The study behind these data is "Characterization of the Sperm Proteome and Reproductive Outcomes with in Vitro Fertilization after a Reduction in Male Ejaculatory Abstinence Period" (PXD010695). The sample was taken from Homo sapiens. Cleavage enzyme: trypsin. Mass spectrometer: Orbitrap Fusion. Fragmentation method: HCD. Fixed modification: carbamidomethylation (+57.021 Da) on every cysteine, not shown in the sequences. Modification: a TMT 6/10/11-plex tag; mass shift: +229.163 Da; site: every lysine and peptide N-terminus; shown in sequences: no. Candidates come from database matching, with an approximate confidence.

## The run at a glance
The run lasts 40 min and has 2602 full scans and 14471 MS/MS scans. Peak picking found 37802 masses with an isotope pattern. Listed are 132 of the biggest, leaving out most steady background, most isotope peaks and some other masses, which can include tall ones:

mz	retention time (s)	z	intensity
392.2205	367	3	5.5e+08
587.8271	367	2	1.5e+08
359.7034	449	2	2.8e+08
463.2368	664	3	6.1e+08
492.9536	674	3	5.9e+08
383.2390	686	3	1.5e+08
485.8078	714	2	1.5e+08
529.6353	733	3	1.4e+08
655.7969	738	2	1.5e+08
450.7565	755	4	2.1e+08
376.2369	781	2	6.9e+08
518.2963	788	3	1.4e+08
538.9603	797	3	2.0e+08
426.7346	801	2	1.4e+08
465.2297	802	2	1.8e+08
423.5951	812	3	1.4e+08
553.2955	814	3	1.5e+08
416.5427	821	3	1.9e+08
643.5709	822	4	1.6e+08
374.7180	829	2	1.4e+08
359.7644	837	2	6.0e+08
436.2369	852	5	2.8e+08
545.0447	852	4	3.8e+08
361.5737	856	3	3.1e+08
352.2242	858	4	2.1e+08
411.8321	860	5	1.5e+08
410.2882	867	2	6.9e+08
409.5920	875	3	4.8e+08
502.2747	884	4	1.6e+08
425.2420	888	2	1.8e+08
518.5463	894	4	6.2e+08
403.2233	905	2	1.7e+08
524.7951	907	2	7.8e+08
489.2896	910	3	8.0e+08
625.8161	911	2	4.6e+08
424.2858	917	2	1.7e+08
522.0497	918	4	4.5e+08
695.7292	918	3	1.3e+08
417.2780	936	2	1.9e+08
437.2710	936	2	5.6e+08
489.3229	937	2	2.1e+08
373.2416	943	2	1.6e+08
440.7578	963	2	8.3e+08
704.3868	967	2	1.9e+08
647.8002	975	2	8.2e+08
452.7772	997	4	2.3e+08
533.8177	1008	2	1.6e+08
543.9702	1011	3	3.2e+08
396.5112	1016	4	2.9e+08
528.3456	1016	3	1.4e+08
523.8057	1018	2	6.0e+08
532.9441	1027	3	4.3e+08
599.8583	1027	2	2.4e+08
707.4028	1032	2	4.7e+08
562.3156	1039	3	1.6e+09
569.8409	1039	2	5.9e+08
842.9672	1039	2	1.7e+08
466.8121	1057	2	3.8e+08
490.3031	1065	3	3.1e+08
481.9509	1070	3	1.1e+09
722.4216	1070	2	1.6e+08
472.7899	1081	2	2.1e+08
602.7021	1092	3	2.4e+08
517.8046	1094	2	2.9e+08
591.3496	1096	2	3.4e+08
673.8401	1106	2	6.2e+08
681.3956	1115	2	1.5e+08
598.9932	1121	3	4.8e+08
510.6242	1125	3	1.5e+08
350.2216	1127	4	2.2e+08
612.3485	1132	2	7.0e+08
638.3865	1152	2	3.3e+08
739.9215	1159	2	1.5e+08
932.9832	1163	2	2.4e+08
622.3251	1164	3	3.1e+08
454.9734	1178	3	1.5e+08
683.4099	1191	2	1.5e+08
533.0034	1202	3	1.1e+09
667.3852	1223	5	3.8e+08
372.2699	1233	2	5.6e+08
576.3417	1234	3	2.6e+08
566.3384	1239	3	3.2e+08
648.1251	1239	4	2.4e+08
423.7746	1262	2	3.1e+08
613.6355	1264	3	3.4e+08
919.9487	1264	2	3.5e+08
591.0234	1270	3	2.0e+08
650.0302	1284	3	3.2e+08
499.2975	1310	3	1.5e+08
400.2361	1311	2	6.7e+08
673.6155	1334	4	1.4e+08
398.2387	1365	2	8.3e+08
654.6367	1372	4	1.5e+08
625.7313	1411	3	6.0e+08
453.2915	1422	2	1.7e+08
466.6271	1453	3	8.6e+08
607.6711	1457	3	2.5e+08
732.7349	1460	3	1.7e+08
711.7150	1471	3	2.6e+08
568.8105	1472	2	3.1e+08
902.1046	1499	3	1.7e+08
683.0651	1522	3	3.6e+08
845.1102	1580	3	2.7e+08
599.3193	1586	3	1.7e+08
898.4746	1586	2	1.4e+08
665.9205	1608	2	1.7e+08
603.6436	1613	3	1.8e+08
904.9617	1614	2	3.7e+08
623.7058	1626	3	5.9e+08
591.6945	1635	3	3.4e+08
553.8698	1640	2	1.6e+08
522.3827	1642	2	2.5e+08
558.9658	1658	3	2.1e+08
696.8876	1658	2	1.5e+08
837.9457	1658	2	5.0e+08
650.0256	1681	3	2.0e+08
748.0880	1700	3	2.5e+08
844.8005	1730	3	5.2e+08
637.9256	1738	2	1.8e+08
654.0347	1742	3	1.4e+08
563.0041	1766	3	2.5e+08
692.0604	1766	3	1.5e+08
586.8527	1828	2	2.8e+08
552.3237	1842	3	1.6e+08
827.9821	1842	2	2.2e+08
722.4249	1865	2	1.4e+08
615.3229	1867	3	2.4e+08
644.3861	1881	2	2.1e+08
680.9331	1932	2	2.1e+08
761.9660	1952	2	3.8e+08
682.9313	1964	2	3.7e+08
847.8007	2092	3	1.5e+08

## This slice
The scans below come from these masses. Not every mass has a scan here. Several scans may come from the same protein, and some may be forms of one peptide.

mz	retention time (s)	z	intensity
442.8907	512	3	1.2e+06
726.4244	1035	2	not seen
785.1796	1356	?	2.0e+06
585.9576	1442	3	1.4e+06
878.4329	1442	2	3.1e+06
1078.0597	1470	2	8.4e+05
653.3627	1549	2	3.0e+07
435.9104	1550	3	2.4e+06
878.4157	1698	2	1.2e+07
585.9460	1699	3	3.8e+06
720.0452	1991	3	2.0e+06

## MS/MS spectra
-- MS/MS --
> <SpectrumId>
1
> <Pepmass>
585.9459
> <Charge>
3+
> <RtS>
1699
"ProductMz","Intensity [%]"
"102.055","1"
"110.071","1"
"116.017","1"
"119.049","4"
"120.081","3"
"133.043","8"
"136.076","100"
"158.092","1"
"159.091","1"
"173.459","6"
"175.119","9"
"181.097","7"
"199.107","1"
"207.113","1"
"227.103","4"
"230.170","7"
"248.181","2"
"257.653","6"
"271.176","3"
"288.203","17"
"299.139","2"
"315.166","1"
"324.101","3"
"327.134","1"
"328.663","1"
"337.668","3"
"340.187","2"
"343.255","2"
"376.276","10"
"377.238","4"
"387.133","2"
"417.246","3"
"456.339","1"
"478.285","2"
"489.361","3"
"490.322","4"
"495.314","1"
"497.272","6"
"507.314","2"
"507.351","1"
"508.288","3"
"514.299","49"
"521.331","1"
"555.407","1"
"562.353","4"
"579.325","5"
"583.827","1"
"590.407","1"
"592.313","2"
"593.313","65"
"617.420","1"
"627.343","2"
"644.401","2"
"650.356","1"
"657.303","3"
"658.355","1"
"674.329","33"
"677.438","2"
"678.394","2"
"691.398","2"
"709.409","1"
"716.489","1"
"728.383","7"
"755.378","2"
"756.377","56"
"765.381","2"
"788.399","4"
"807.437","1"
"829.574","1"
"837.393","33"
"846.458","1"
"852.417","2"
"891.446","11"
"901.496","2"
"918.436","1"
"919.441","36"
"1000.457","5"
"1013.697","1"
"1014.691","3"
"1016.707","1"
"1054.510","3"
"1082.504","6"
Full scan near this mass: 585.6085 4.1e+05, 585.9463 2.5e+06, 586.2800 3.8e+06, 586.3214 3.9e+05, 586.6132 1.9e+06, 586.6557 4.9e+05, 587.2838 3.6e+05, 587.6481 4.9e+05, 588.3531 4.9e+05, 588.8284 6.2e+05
Fragment matches:
  102.055 immonium E
  120.081 immonium F
  133.043 immonium C(cam)
  136.076 immonium Y
  158.092 y1-NH3
  175.119 y1
  199.107 int PE-CO
  227.103 int PE
  230.170 cleaved tag
  257.653 y4 2+
  271.176 y2-NH3
  288.203 y2
  299.139 int YY-CO
  324.101 int YC
  327.134 int YY
  328.663 y5-H2O 2+
  337.668 y5 2+
  340.187 int PEL
  377.238 b1
  387.133 int CPE
  417.246 y3
  478.285 b2
  497.272 y4-NH3
  514.299 y4
  593.313 b3
  657.303 y5-NH3
  674.329 y5
  728.383 a4
  756.377 b4
  837.393 y6
  891.446 a5
  919.441 b5
  1000.457 y7
  1054.510 a6
  1082.504 b6
Match: FTDYYYCPELR
Confidence in the match: 0.99
Other possibilities: none in contention
Protein: Kelch-like protein 10 (KLHL10, Q6JEL2)

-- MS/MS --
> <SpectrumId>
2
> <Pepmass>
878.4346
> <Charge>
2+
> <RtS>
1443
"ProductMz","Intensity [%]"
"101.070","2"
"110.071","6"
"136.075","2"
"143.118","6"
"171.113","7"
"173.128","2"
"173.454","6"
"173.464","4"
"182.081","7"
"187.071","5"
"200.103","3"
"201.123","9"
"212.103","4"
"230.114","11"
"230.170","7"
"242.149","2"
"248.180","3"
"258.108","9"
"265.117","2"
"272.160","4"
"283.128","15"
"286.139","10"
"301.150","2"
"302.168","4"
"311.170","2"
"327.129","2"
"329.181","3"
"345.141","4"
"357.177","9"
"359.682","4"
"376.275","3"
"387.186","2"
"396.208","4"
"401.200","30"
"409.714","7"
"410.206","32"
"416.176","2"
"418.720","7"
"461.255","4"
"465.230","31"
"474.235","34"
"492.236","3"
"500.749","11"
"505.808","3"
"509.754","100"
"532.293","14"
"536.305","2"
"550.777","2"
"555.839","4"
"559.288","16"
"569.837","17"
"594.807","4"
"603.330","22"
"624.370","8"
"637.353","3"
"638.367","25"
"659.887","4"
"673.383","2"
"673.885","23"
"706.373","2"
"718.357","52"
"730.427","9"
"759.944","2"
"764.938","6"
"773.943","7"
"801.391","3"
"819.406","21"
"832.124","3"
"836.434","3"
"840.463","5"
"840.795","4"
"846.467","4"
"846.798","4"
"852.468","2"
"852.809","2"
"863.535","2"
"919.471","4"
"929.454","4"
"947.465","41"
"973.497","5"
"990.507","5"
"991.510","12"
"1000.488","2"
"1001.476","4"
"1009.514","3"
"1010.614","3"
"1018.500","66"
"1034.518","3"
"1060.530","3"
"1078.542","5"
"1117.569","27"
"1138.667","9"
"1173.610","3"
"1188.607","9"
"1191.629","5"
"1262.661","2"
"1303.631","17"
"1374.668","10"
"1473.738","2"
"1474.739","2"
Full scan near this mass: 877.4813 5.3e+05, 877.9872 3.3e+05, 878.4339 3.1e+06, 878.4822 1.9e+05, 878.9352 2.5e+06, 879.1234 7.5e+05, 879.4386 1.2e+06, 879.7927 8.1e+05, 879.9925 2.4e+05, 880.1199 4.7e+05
Fragment matches:
  101.070 immonium Q
  136.075 immonium Y
  182.081 y1
  212.103 int SAA-H2O
  230.114 int SAA
  230.170 cleaved tag
  242.149 int AVA
  258.108 int AAD
  265.117 y2-H2O
  272.160 int AVT
  283.128 y2
  286.139 int VAD
  301.150 int TQA
  327.129 int DTQ-H2O
  345.141 int DTQ
  357.177 int AVAD
  387.186 int DAVT
  416.176 int ADTQ
  461.255 b3
  532.293 b4
  603.330 b5
  718.357 b6
  801.391 b7-H2O
  819.406 b7
  919.471 a8
  929.454 b8-H2O
  947.465 b8
  990.507 a9
  1000.488 b9-H2O
  1001.476 b9-NH3
  1018.500 b9
  1117.569 b10
  1188.607 b11
  1303.631 b12
  1374.668 b13
  1473.738 b14
  1474.739 b14 iso1
Match: SGSAADTQAVADAVTY
Confidence in the match: 0.99
Other possibilities: none in contention
Protein: Proteasome subunit beta type-6 (PSMB6, P28072)

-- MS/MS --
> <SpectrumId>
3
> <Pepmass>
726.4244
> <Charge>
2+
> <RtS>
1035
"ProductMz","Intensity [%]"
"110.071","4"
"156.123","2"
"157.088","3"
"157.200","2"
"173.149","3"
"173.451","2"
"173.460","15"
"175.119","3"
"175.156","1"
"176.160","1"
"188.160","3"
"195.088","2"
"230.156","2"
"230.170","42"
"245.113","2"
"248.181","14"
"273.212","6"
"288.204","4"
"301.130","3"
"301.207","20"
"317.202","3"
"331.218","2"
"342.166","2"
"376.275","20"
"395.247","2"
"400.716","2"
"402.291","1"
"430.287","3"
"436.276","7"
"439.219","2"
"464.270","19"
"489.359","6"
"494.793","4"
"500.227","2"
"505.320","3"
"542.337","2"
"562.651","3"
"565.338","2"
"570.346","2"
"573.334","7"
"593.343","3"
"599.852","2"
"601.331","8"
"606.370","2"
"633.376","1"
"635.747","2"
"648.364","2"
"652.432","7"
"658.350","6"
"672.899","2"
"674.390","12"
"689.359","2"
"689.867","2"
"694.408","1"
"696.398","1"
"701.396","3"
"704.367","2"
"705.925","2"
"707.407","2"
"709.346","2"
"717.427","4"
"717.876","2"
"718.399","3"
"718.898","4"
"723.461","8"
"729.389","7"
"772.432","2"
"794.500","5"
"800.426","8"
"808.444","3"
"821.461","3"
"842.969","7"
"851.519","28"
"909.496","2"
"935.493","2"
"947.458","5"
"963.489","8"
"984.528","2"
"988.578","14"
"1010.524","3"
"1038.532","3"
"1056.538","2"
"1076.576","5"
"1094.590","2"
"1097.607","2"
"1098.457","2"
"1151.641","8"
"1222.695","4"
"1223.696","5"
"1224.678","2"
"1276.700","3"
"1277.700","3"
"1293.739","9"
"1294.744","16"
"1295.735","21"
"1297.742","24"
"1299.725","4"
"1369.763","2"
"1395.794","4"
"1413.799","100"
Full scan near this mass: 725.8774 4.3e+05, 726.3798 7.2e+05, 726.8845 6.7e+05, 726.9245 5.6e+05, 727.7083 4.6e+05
Fragment matches:
  110.071 immonium H
  230.170 cleaved tag
  273.212 a1
  301.207 b1
  376.275 y1
  400.716 b6 2+
  436.276 a2
  464.270 b2
  489.359 y2
  494.793 y7 2+
  573.334 a3
  601.331 b3
  658.350 b4
  701.396 a5
  723.461 y4
  729.389 b5
  772.432 a6
  794.500 y5
  800.426 b6
  851.519 y6
  935.493 a7
  963.489 b7
  988.578 y7
  1076.576 b8
  1151.641 y8
Match: AYHGAAYLK
Confidence in the match: 0.99
Other possibilities: none in contention
Protein: Kelch-like protein 10 (KLHL10, Q6JEL2)

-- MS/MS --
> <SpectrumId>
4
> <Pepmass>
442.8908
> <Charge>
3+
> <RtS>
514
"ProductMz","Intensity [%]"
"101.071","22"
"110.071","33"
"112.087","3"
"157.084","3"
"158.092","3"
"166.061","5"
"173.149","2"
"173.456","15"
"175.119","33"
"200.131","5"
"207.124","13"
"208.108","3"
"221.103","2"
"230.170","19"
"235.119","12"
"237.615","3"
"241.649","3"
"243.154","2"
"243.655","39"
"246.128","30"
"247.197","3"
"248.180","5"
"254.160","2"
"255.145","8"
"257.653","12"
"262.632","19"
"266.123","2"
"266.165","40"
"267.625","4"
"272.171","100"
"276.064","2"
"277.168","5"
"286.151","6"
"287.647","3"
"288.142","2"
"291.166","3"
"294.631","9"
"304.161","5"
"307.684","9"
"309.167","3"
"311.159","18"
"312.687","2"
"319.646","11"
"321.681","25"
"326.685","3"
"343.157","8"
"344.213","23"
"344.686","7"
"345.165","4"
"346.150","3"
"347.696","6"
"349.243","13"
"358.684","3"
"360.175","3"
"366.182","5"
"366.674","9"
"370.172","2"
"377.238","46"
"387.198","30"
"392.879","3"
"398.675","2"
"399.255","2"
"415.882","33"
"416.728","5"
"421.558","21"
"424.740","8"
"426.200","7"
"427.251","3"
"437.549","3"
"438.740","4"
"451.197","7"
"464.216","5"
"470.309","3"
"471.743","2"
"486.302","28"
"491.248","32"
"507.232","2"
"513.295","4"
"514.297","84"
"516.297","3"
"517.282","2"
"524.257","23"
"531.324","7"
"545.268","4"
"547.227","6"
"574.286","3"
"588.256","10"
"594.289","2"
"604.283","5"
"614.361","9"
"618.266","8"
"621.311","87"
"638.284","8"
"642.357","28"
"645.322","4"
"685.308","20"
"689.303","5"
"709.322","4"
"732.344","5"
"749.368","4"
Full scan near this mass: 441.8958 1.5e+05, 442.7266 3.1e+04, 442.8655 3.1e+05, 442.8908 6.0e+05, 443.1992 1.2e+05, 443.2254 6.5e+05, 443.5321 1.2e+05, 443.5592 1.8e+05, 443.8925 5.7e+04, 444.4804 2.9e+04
Fragment matches:
  101.071 immonium Q
  110.071 immonium H
  112.087 immonium R-NH3
  158.092 y1-NH3
  175.119 y1
  230.170 cleaved tag
  257.653 b2 2+
  262.632 y4-CH4SO 2+
  286.151 y2-H2O
  294.631 y4 2+
  304.161 y2
  311.159 y5-CH4SO 2+
  321.681 b3 2+
  343.157 y5 2+
  349.243 a1
  377.238 b1
  398.675 y6-NH3 2+
  421.558 precursor-CH4SO 3+
  438.740 b5 2+
  451.197 y3
  486.302 a2
  514.297 b2
  524.257 y4-CH4SO
  588.256 y4
  614.361 a3
  621.311 y5-CH4SO
  642.357 b3
  685.308 y5
  749.368 y6-CH4SO
Match: FHQPHM(+15.99)ER
Confidence in the match: 0.99
Other possibilities: none in contention
Protein: Kelch-like protein 10 (KLHL10, Q6JEL2)
Further peaks fit a co-eluting peptide: NM(+15.99)M(+15.99)AACDPR, 3+, precursor 442.86. Ions: y2 272.171, y3 387.198, b2 491.248, y4 547.227, y5 618.266, b3 638.284, y6 689.303, b4 709.322

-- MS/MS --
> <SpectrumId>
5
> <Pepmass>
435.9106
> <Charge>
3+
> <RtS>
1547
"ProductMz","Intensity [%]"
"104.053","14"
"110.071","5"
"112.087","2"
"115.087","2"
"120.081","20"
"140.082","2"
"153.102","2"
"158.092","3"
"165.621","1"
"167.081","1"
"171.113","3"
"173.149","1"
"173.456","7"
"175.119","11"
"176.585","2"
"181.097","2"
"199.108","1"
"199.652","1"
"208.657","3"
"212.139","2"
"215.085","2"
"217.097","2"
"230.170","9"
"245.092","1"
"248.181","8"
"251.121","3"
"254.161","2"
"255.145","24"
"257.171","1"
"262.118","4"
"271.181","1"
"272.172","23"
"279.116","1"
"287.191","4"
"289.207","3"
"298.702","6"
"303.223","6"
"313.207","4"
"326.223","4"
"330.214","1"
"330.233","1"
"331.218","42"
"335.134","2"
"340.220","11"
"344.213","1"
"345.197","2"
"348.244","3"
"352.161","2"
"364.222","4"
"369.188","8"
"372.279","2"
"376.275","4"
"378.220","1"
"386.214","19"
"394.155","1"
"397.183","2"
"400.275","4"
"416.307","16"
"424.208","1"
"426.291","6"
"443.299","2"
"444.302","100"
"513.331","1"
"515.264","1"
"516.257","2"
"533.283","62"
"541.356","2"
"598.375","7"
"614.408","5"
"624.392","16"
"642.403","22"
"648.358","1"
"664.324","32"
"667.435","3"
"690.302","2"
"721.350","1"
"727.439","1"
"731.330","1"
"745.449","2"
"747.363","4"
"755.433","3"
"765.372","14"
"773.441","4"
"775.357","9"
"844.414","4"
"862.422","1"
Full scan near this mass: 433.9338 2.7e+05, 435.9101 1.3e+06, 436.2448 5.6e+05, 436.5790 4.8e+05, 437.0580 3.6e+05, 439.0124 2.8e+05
Fragment matches:
  104.053 immonium M
  112.087 immonium R-NH3
  120.081 immonium F
  158.092 y1-NH3
  171.113 int PT-CO
  175.119 y1
  181.097 int PT-H2O
  199.108 int PT
  230.170 cleaved tag
  251.121 int MF-CO
  254.161 y2-H2O
  255.145 y2-NH3
  262.118 int FN
  272.172 y2
  279.116 int MF
  303.223 a1
  331.218 b1
  369.188 y3-NH3
  386.214 y3
  416.307 a2
  426.291 b2-H2O
  444.302 b2
  516.257 y4-NH3
  533.283 y4
  541.356 b3
  614.408 a4
  624.392 b4-H2O
  642.403 b4
  664.324 y5
  745.449 a5
  747.363 y6-H2O
  755.433 b5-H2O
  765.372 y6
  773.441 b5
  844.414 y7-H2O
  862.422 y7
Match: TIPTMFNPR
Confidence in the match: 0.99
Other possibilities: none in contention
Protein: Kelch-like protein 10 (KLHL10, Q6JEL2)

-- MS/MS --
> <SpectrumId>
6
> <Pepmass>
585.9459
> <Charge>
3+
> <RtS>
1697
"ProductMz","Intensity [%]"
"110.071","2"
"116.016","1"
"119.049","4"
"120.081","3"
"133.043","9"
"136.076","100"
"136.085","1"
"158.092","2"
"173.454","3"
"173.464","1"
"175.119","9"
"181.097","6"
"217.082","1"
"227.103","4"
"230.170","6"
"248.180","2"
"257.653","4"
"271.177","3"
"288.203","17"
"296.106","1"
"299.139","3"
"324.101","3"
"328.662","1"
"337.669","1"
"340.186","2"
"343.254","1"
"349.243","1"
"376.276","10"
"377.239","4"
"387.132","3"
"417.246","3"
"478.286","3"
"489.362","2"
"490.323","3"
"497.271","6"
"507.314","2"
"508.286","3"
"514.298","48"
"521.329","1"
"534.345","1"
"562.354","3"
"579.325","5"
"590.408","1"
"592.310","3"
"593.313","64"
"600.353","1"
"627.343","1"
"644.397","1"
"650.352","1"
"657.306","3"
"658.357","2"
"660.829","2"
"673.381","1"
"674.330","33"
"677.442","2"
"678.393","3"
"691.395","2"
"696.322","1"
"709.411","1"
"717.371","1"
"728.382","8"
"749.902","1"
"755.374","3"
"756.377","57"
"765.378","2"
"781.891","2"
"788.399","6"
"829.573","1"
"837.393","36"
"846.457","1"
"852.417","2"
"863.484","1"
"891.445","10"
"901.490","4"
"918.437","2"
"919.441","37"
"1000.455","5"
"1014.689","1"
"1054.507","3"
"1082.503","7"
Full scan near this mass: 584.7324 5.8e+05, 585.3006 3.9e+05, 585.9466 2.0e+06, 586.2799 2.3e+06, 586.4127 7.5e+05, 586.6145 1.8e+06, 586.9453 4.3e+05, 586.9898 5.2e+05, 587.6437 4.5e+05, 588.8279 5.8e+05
The same precursor as scan 1 and at about the same time. Shared peaks include that scan's y2, y3, y4, y4 2+, y5, y5 2+, y6 and y7.
Fragment matches:
  120.081 immonium F
  133.043 immonium C(cam)
  136.076 immonium Y
  158.092 y1-NH3
  175.119 y1
  217.082 int TD
  227.103 int PE
  230.170 cleaved tag
  257.653 y4 2+
  271.177 y2-NH3
  288.203 y2
  296.106 int YC-CO
  324.101 int YC
  328.662 y5-H2O 2+
  337.669 y5 2+
  340.186 int PEL
  349.243 a1
  377.239 b1
  387.132 int CPE
  417.246 y3
  478.286 b2
  497.271 y4-NH3
  514.298 y4
  593.313 b3
  657.306 y5-NH3
  674.330 y5
  728.382 a4
  756.377 b4
  837.393 y6
  891.445 a5
  919.441 b5
  1000.455 y7
  1054.507 a6
  1082.503 b6
Match: FTDYYYCPELR
Confidence in the match: 0.99
Other possibilities: none in contention
Protein: Kelch-like protein 10 (KLHL10, Q6JEL2)

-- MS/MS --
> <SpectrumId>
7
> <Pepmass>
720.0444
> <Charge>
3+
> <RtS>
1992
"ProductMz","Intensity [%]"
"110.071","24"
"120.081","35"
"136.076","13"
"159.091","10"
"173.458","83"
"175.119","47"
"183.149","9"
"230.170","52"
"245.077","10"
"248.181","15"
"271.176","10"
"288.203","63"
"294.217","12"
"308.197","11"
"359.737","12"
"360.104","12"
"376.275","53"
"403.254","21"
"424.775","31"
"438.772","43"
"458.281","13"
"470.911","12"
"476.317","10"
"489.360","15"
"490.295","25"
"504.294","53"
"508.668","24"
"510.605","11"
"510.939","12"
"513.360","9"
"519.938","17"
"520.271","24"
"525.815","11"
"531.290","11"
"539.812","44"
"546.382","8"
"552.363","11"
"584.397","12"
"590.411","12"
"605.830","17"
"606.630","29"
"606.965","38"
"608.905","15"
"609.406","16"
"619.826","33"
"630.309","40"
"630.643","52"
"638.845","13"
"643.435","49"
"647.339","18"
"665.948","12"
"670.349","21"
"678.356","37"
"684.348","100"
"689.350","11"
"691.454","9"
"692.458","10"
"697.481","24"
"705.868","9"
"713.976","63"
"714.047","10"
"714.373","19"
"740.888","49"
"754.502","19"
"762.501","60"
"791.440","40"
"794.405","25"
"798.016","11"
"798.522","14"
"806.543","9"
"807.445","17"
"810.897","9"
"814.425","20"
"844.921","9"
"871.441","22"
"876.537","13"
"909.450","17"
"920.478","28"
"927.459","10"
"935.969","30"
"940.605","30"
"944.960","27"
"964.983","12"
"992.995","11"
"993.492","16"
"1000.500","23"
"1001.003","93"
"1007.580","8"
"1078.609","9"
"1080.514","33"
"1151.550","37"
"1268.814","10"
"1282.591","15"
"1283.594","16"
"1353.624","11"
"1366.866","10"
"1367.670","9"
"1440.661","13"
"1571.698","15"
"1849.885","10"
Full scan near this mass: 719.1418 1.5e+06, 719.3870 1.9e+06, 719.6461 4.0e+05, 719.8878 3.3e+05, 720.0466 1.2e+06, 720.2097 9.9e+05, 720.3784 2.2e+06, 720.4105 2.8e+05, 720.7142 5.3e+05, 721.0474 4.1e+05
Fragment matches:
  120.081 immonium F
  175.119 y1
  230.170 cleaved tag
  271.176 y2-NH3
  288.203 y2
  294.217 b1 2+
  359.737 b2 2+
  403.254 b3 2+
  438.772 b4 2+
  504.294 b5 2+
  531.290 y4
  539.812 b6 2+
  619.826 b7 2+
  678.356 y5
  684.348 b8 2+
  714.047 precursor-H2O 3+
  714.373 precursor-NH3 3+
  740.888 b9 2+
  791.440 y6
  814.425 b10 2+
  871.441 b11 2+
  876.537 b4
  920.478 y7
  927.459 b12-NH3 2+
  935.969 b12 2+
  1007.580 b5
  1078.609 b6
  1080.514 y8
  1151.550 y9
  1282.591 y10
  1283.594 y10 iso1
  1353.624 y11
  1440.661 y12
  1571.698 y13
Match: KMSAMACEIFNELR
Confidence in the match: 0.99
Other possibilities: none in contention
Protein: Kelch-like protein 10 (KLHL10, Q6JEL2)

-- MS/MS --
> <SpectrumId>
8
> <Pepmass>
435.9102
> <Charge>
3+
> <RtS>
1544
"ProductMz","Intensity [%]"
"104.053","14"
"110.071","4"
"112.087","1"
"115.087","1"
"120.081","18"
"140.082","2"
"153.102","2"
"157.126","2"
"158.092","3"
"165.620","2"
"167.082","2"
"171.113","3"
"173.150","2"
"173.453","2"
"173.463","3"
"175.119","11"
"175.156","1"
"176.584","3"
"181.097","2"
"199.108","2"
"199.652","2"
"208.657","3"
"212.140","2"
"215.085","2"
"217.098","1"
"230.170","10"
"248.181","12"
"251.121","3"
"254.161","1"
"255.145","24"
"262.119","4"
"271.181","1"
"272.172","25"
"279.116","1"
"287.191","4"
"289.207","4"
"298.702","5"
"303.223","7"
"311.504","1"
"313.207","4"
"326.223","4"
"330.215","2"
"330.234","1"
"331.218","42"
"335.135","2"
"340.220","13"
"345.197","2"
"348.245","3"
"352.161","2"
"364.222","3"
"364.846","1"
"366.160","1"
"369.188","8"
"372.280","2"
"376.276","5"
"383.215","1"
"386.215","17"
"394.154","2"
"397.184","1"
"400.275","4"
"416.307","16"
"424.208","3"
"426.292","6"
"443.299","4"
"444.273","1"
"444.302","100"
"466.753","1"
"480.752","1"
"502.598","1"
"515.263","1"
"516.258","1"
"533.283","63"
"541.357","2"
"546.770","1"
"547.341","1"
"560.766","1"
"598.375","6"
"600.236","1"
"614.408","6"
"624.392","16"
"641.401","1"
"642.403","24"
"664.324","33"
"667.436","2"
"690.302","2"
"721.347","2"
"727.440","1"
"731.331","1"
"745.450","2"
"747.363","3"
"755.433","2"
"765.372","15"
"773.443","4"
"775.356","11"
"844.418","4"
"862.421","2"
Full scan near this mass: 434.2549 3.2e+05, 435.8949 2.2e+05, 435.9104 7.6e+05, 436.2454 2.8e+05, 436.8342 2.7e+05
The same precursor as scan 5 and at about the same time. Recurring here: that scan's b5, y1, y2, y3, y4, y5, y6 and y7.
Fragment matches:
  104.053 immonium M
  112.087 immonium R-NH3
  120.081 immonium F
  158.092 y1-NH3
  171.113 int PT-CO
  175.119 y1
  181.097 int PT-H2O
  199.108 int PT
  230.170 cleaved tag
  251.121 int MF-CO
  254.161 y2-H2O
  255.145 y2-NH3
  262.119 int FN
  272.172 y2
  279.116 int MF
  303.223 a1
  331.218 b1
  369.188 y3-NH3
  386.215 y3
  416.307 a2
  426.292 b2-H2O
  444.302 b2
  516.258 y4-NH3
  533.283 y4
  541.357 b3
  614.408 a4
  624.392 b4-H2O
  642.403 b4
  664.324 y5
  745.450 a5
  747.363 y6-H2O
  755.433 b5-H2O
  765.372 y6
  773.443 b5
  844.418 y7-H2O
  862.421 y7
Match: TIPTMFNPR
Confidence in the match: 0.99
Other possibilities: none in contention
Protein: Kelch-like protein 10 (KLHL10, Q6JEL2)

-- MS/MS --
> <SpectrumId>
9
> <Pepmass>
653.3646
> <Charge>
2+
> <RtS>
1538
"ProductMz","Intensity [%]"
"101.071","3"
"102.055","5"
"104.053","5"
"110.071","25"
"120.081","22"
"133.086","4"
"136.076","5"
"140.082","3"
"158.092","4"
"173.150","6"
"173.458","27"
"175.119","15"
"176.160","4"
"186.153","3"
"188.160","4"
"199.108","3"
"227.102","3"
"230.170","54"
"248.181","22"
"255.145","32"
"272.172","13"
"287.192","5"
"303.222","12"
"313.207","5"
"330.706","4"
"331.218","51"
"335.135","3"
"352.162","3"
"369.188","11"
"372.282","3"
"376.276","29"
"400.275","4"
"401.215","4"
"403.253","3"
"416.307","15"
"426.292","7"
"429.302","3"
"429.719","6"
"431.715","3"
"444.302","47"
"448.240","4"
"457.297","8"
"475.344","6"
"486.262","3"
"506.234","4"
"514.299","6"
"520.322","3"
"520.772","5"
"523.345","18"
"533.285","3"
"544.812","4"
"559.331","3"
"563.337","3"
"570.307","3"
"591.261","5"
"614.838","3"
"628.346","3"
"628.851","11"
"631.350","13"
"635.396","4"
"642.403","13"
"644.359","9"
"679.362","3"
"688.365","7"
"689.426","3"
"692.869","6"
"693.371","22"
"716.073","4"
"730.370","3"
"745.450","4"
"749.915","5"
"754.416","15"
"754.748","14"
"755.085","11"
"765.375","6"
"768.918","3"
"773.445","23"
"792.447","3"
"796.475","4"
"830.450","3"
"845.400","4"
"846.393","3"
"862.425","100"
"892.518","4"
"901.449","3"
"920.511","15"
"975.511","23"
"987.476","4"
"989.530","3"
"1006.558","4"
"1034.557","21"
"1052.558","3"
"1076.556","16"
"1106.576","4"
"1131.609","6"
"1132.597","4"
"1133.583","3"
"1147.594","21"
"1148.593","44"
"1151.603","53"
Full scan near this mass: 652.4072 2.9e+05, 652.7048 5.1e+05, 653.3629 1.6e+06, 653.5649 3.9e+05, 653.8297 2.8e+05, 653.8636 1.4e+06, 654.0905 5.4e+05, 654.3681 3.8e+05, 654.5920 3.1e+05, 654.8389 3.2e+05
Same neutral mass as scan 5, at another charge and at about the same time. Recurring here: scan 5's b2, b4, b5, y1, y2, y4, y6 and y7.
Fragment matches:
  104.053 immonium M
  120.081 immonium F
  158.092 y1-NH3
  175.119 y1
  199.108 int PT
  230.170 cleaved tag
  255.145 y2-NH3
  272.172 y2
  303.222 a1
  331.218 b1
  369.188 y3-NH3
  416.307 a2
  426.292 b2-H2O
  431.715 y7 2+
  444.302 b2
  523.345 b3-H2O
  533.285 y4
  591.261 int PTMFN
  642.403 b4
  644.359 precursor-H2O 2+
  745.450 a5
  765.375 y6
  773.445 b5
  845.400 y7-NH3
  862.425 y7
  892.518 a6
  920.511 b6
  975.511 y8
  1006.558 a7
  1034.557 b7
  1131.609 b8
Match: TIPTMFNPR
Confidence in the match: 0.99
Other possibilities: none in contention
Protein: Kelch-like protein 10 (KLHL10, Q6JEL2)

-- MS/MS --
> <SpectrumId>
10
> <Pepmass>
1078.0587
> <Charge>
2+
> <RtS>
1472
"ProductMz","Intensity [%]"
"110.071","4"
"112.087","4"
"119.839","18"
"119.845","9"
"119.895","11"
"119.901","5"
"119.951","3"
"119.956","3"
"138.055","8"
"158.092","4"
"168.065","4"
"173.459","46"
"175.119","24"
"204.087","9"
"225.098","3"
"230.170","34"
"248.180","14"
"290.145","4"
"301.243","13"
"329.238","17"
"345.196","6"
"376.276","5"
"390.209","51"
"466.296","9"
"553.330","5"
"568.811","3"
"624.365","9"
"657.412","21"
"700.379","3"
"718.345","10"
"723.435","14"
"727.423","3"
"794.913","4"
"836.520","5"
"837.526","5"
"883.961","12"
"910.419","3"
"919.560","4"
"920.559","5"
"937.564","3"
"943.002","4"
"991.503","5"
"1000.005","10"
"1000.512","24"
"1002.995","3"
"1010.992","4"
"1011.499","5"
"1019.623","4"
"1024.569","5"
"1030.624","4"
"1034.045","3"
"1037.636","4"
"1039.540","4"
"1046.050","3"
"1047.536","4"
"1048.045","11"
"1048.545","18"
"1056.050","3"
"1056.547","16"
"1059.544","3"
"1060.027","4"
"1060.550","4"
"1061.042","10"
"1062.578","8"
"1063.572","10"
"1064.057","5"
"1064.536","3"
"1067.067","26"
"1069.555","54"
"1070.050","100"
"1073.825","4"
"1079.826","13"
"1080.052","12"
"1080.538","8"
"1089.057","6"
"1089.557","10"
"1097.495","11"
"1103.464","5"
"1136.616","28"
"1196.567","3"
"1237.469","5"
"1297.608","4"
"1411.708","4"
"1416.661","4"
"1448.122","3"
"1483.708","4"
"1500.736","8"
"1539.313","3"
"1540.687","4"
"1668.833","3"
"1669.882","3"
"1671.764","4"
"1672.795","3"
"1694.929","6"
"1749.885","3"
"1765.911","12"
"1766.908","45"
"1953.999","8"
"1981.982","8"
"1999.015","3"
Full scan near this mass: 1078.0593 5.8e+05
Fragment matches: nothing assigned
Match: unknown

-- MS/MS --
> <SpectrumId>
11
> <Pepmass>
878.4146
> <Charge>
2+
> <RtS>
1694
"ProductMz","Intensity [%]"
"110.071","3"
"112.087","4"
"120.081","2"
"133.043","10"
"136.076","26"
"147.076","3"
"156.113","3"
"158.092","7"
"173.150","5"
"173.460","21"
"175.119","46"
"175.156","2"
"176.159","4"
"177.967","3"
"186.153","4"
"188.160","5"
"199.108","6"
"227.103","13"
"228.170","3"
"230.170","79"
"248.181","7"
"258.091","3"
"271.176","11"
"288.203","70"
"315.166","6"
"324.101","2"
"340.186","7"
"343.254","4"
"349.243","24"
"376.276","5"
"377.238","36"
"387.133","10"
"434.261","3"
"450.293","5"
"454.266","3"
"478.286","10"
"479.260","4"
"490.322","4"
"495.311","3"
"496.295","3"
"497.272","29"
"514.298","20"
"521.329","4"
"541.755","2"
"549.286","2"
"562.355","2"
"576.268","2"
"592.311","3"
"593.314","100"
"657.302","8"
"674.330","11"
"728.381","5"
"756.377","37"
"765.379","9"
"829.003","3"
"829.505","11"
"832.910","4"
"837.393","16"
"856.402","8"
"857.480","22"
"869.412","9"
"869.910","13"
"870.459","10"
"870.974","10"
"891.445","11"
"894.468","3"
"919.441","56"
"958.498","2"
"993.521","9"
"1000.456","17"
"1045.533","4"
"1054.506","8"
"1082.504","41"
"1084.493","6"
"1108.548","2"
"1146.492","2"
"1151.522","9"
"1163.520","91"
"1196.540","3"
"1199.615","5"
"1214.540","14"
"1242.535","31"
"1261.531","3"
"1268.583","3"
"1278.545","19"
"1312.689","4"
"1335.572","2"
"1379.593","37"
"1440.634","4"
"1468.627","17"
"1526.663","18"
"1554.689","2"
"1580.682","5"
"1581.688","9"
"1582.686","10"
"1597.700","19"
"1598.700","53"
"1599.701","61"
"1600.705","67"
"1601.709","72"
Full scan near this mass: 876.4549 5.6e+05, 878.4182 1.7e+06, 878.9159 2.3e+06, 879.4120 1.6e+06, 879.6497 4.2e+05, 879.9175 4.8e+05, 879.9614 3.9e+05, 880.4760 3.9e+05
Same neutral mass as scan 1, at another charge and at about the same time. The peaks in common include scan 1's b5, b6, y1, y2, y4, y5, y6 and y7.
Fragment matches:
  112.087 immonium R-NH3
  120.081 immonium F
  133.043 immonium C(cam)
  136.076 immonium Y
  158.092 y1-NH3
  175.119 y1
  199.108 int PE-CO
  227.103 int PE
  230.170 cleaved tag
  258.091 int CP
  271.176 y2-NH3
  288.203 y2
  324.101 int YC
  340.186 int PEL
  349.243 a1
  377.238 b1
  387.133 int CPE
  450.293 a2
  478.286 b2
  497.272 y4-NH3
  514.298 y4
  593.314 b3
  657.302 y5-NH3
  674.330 y5
  728.381 a4
  756.377 b4
  837.393 y6
  869.412 precursor-H2O 2+
  869.910 precursor-NH3 2+
  891.445 a5
  919.441 b5
  1000.456 y7
  1054.506 a6
  1082.504 b6
  1146.492 y8-NH3
  1163.520 y8
  1214.540 a7
  1242.535 b7
  1261.531 y9-NH3
  1278.545 y9
  1379.593 y10
  1440.634 a9
  1468.627 b9
Match: FTDYYYCPELR
Confidence in the match: 0.99
Other possibilities: none in contention
Protein: Kelch-like protein 10 (KLHL10, Q6JEL2)

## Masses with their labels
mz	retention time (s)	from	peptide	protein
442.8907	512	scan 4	FHQPHM(+15.99)ER	KLHL10
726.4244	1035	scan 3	AYHGAAYLK	KLHL10
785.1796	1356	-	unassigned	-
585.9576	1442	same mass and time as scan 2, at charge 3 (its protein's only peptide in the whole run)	SGSAADTQAVADAVTY	PSMB6 (rests on one peptide)
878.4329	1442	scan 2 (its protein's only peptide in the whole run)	SGSAADTQAVADAVTY	PSMB6 (rests on one peptide)
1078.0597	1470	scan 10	unassigned	-
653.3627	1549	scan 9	TIPTMFNPR	KLHL10
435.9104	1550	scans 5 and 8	TIPTMFNPR	KLHL10
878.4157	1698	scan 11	FTDYYYCPELR	KLHL10
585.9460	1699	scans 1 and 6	FTDYYYCPELR	KLHL10
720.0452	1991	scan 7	KMSAMACEIFNELR	KLHL10

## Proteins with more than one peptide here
- Scans 1, 3, 4, 5, 6, 7, 8, 9 and 11: 5 peptides of Kelch-like protein 10 (KLHL10, Q6JEL2). These scans cover residues 12-33, 147-157, 330-338 and 509-517 of its 608 residues.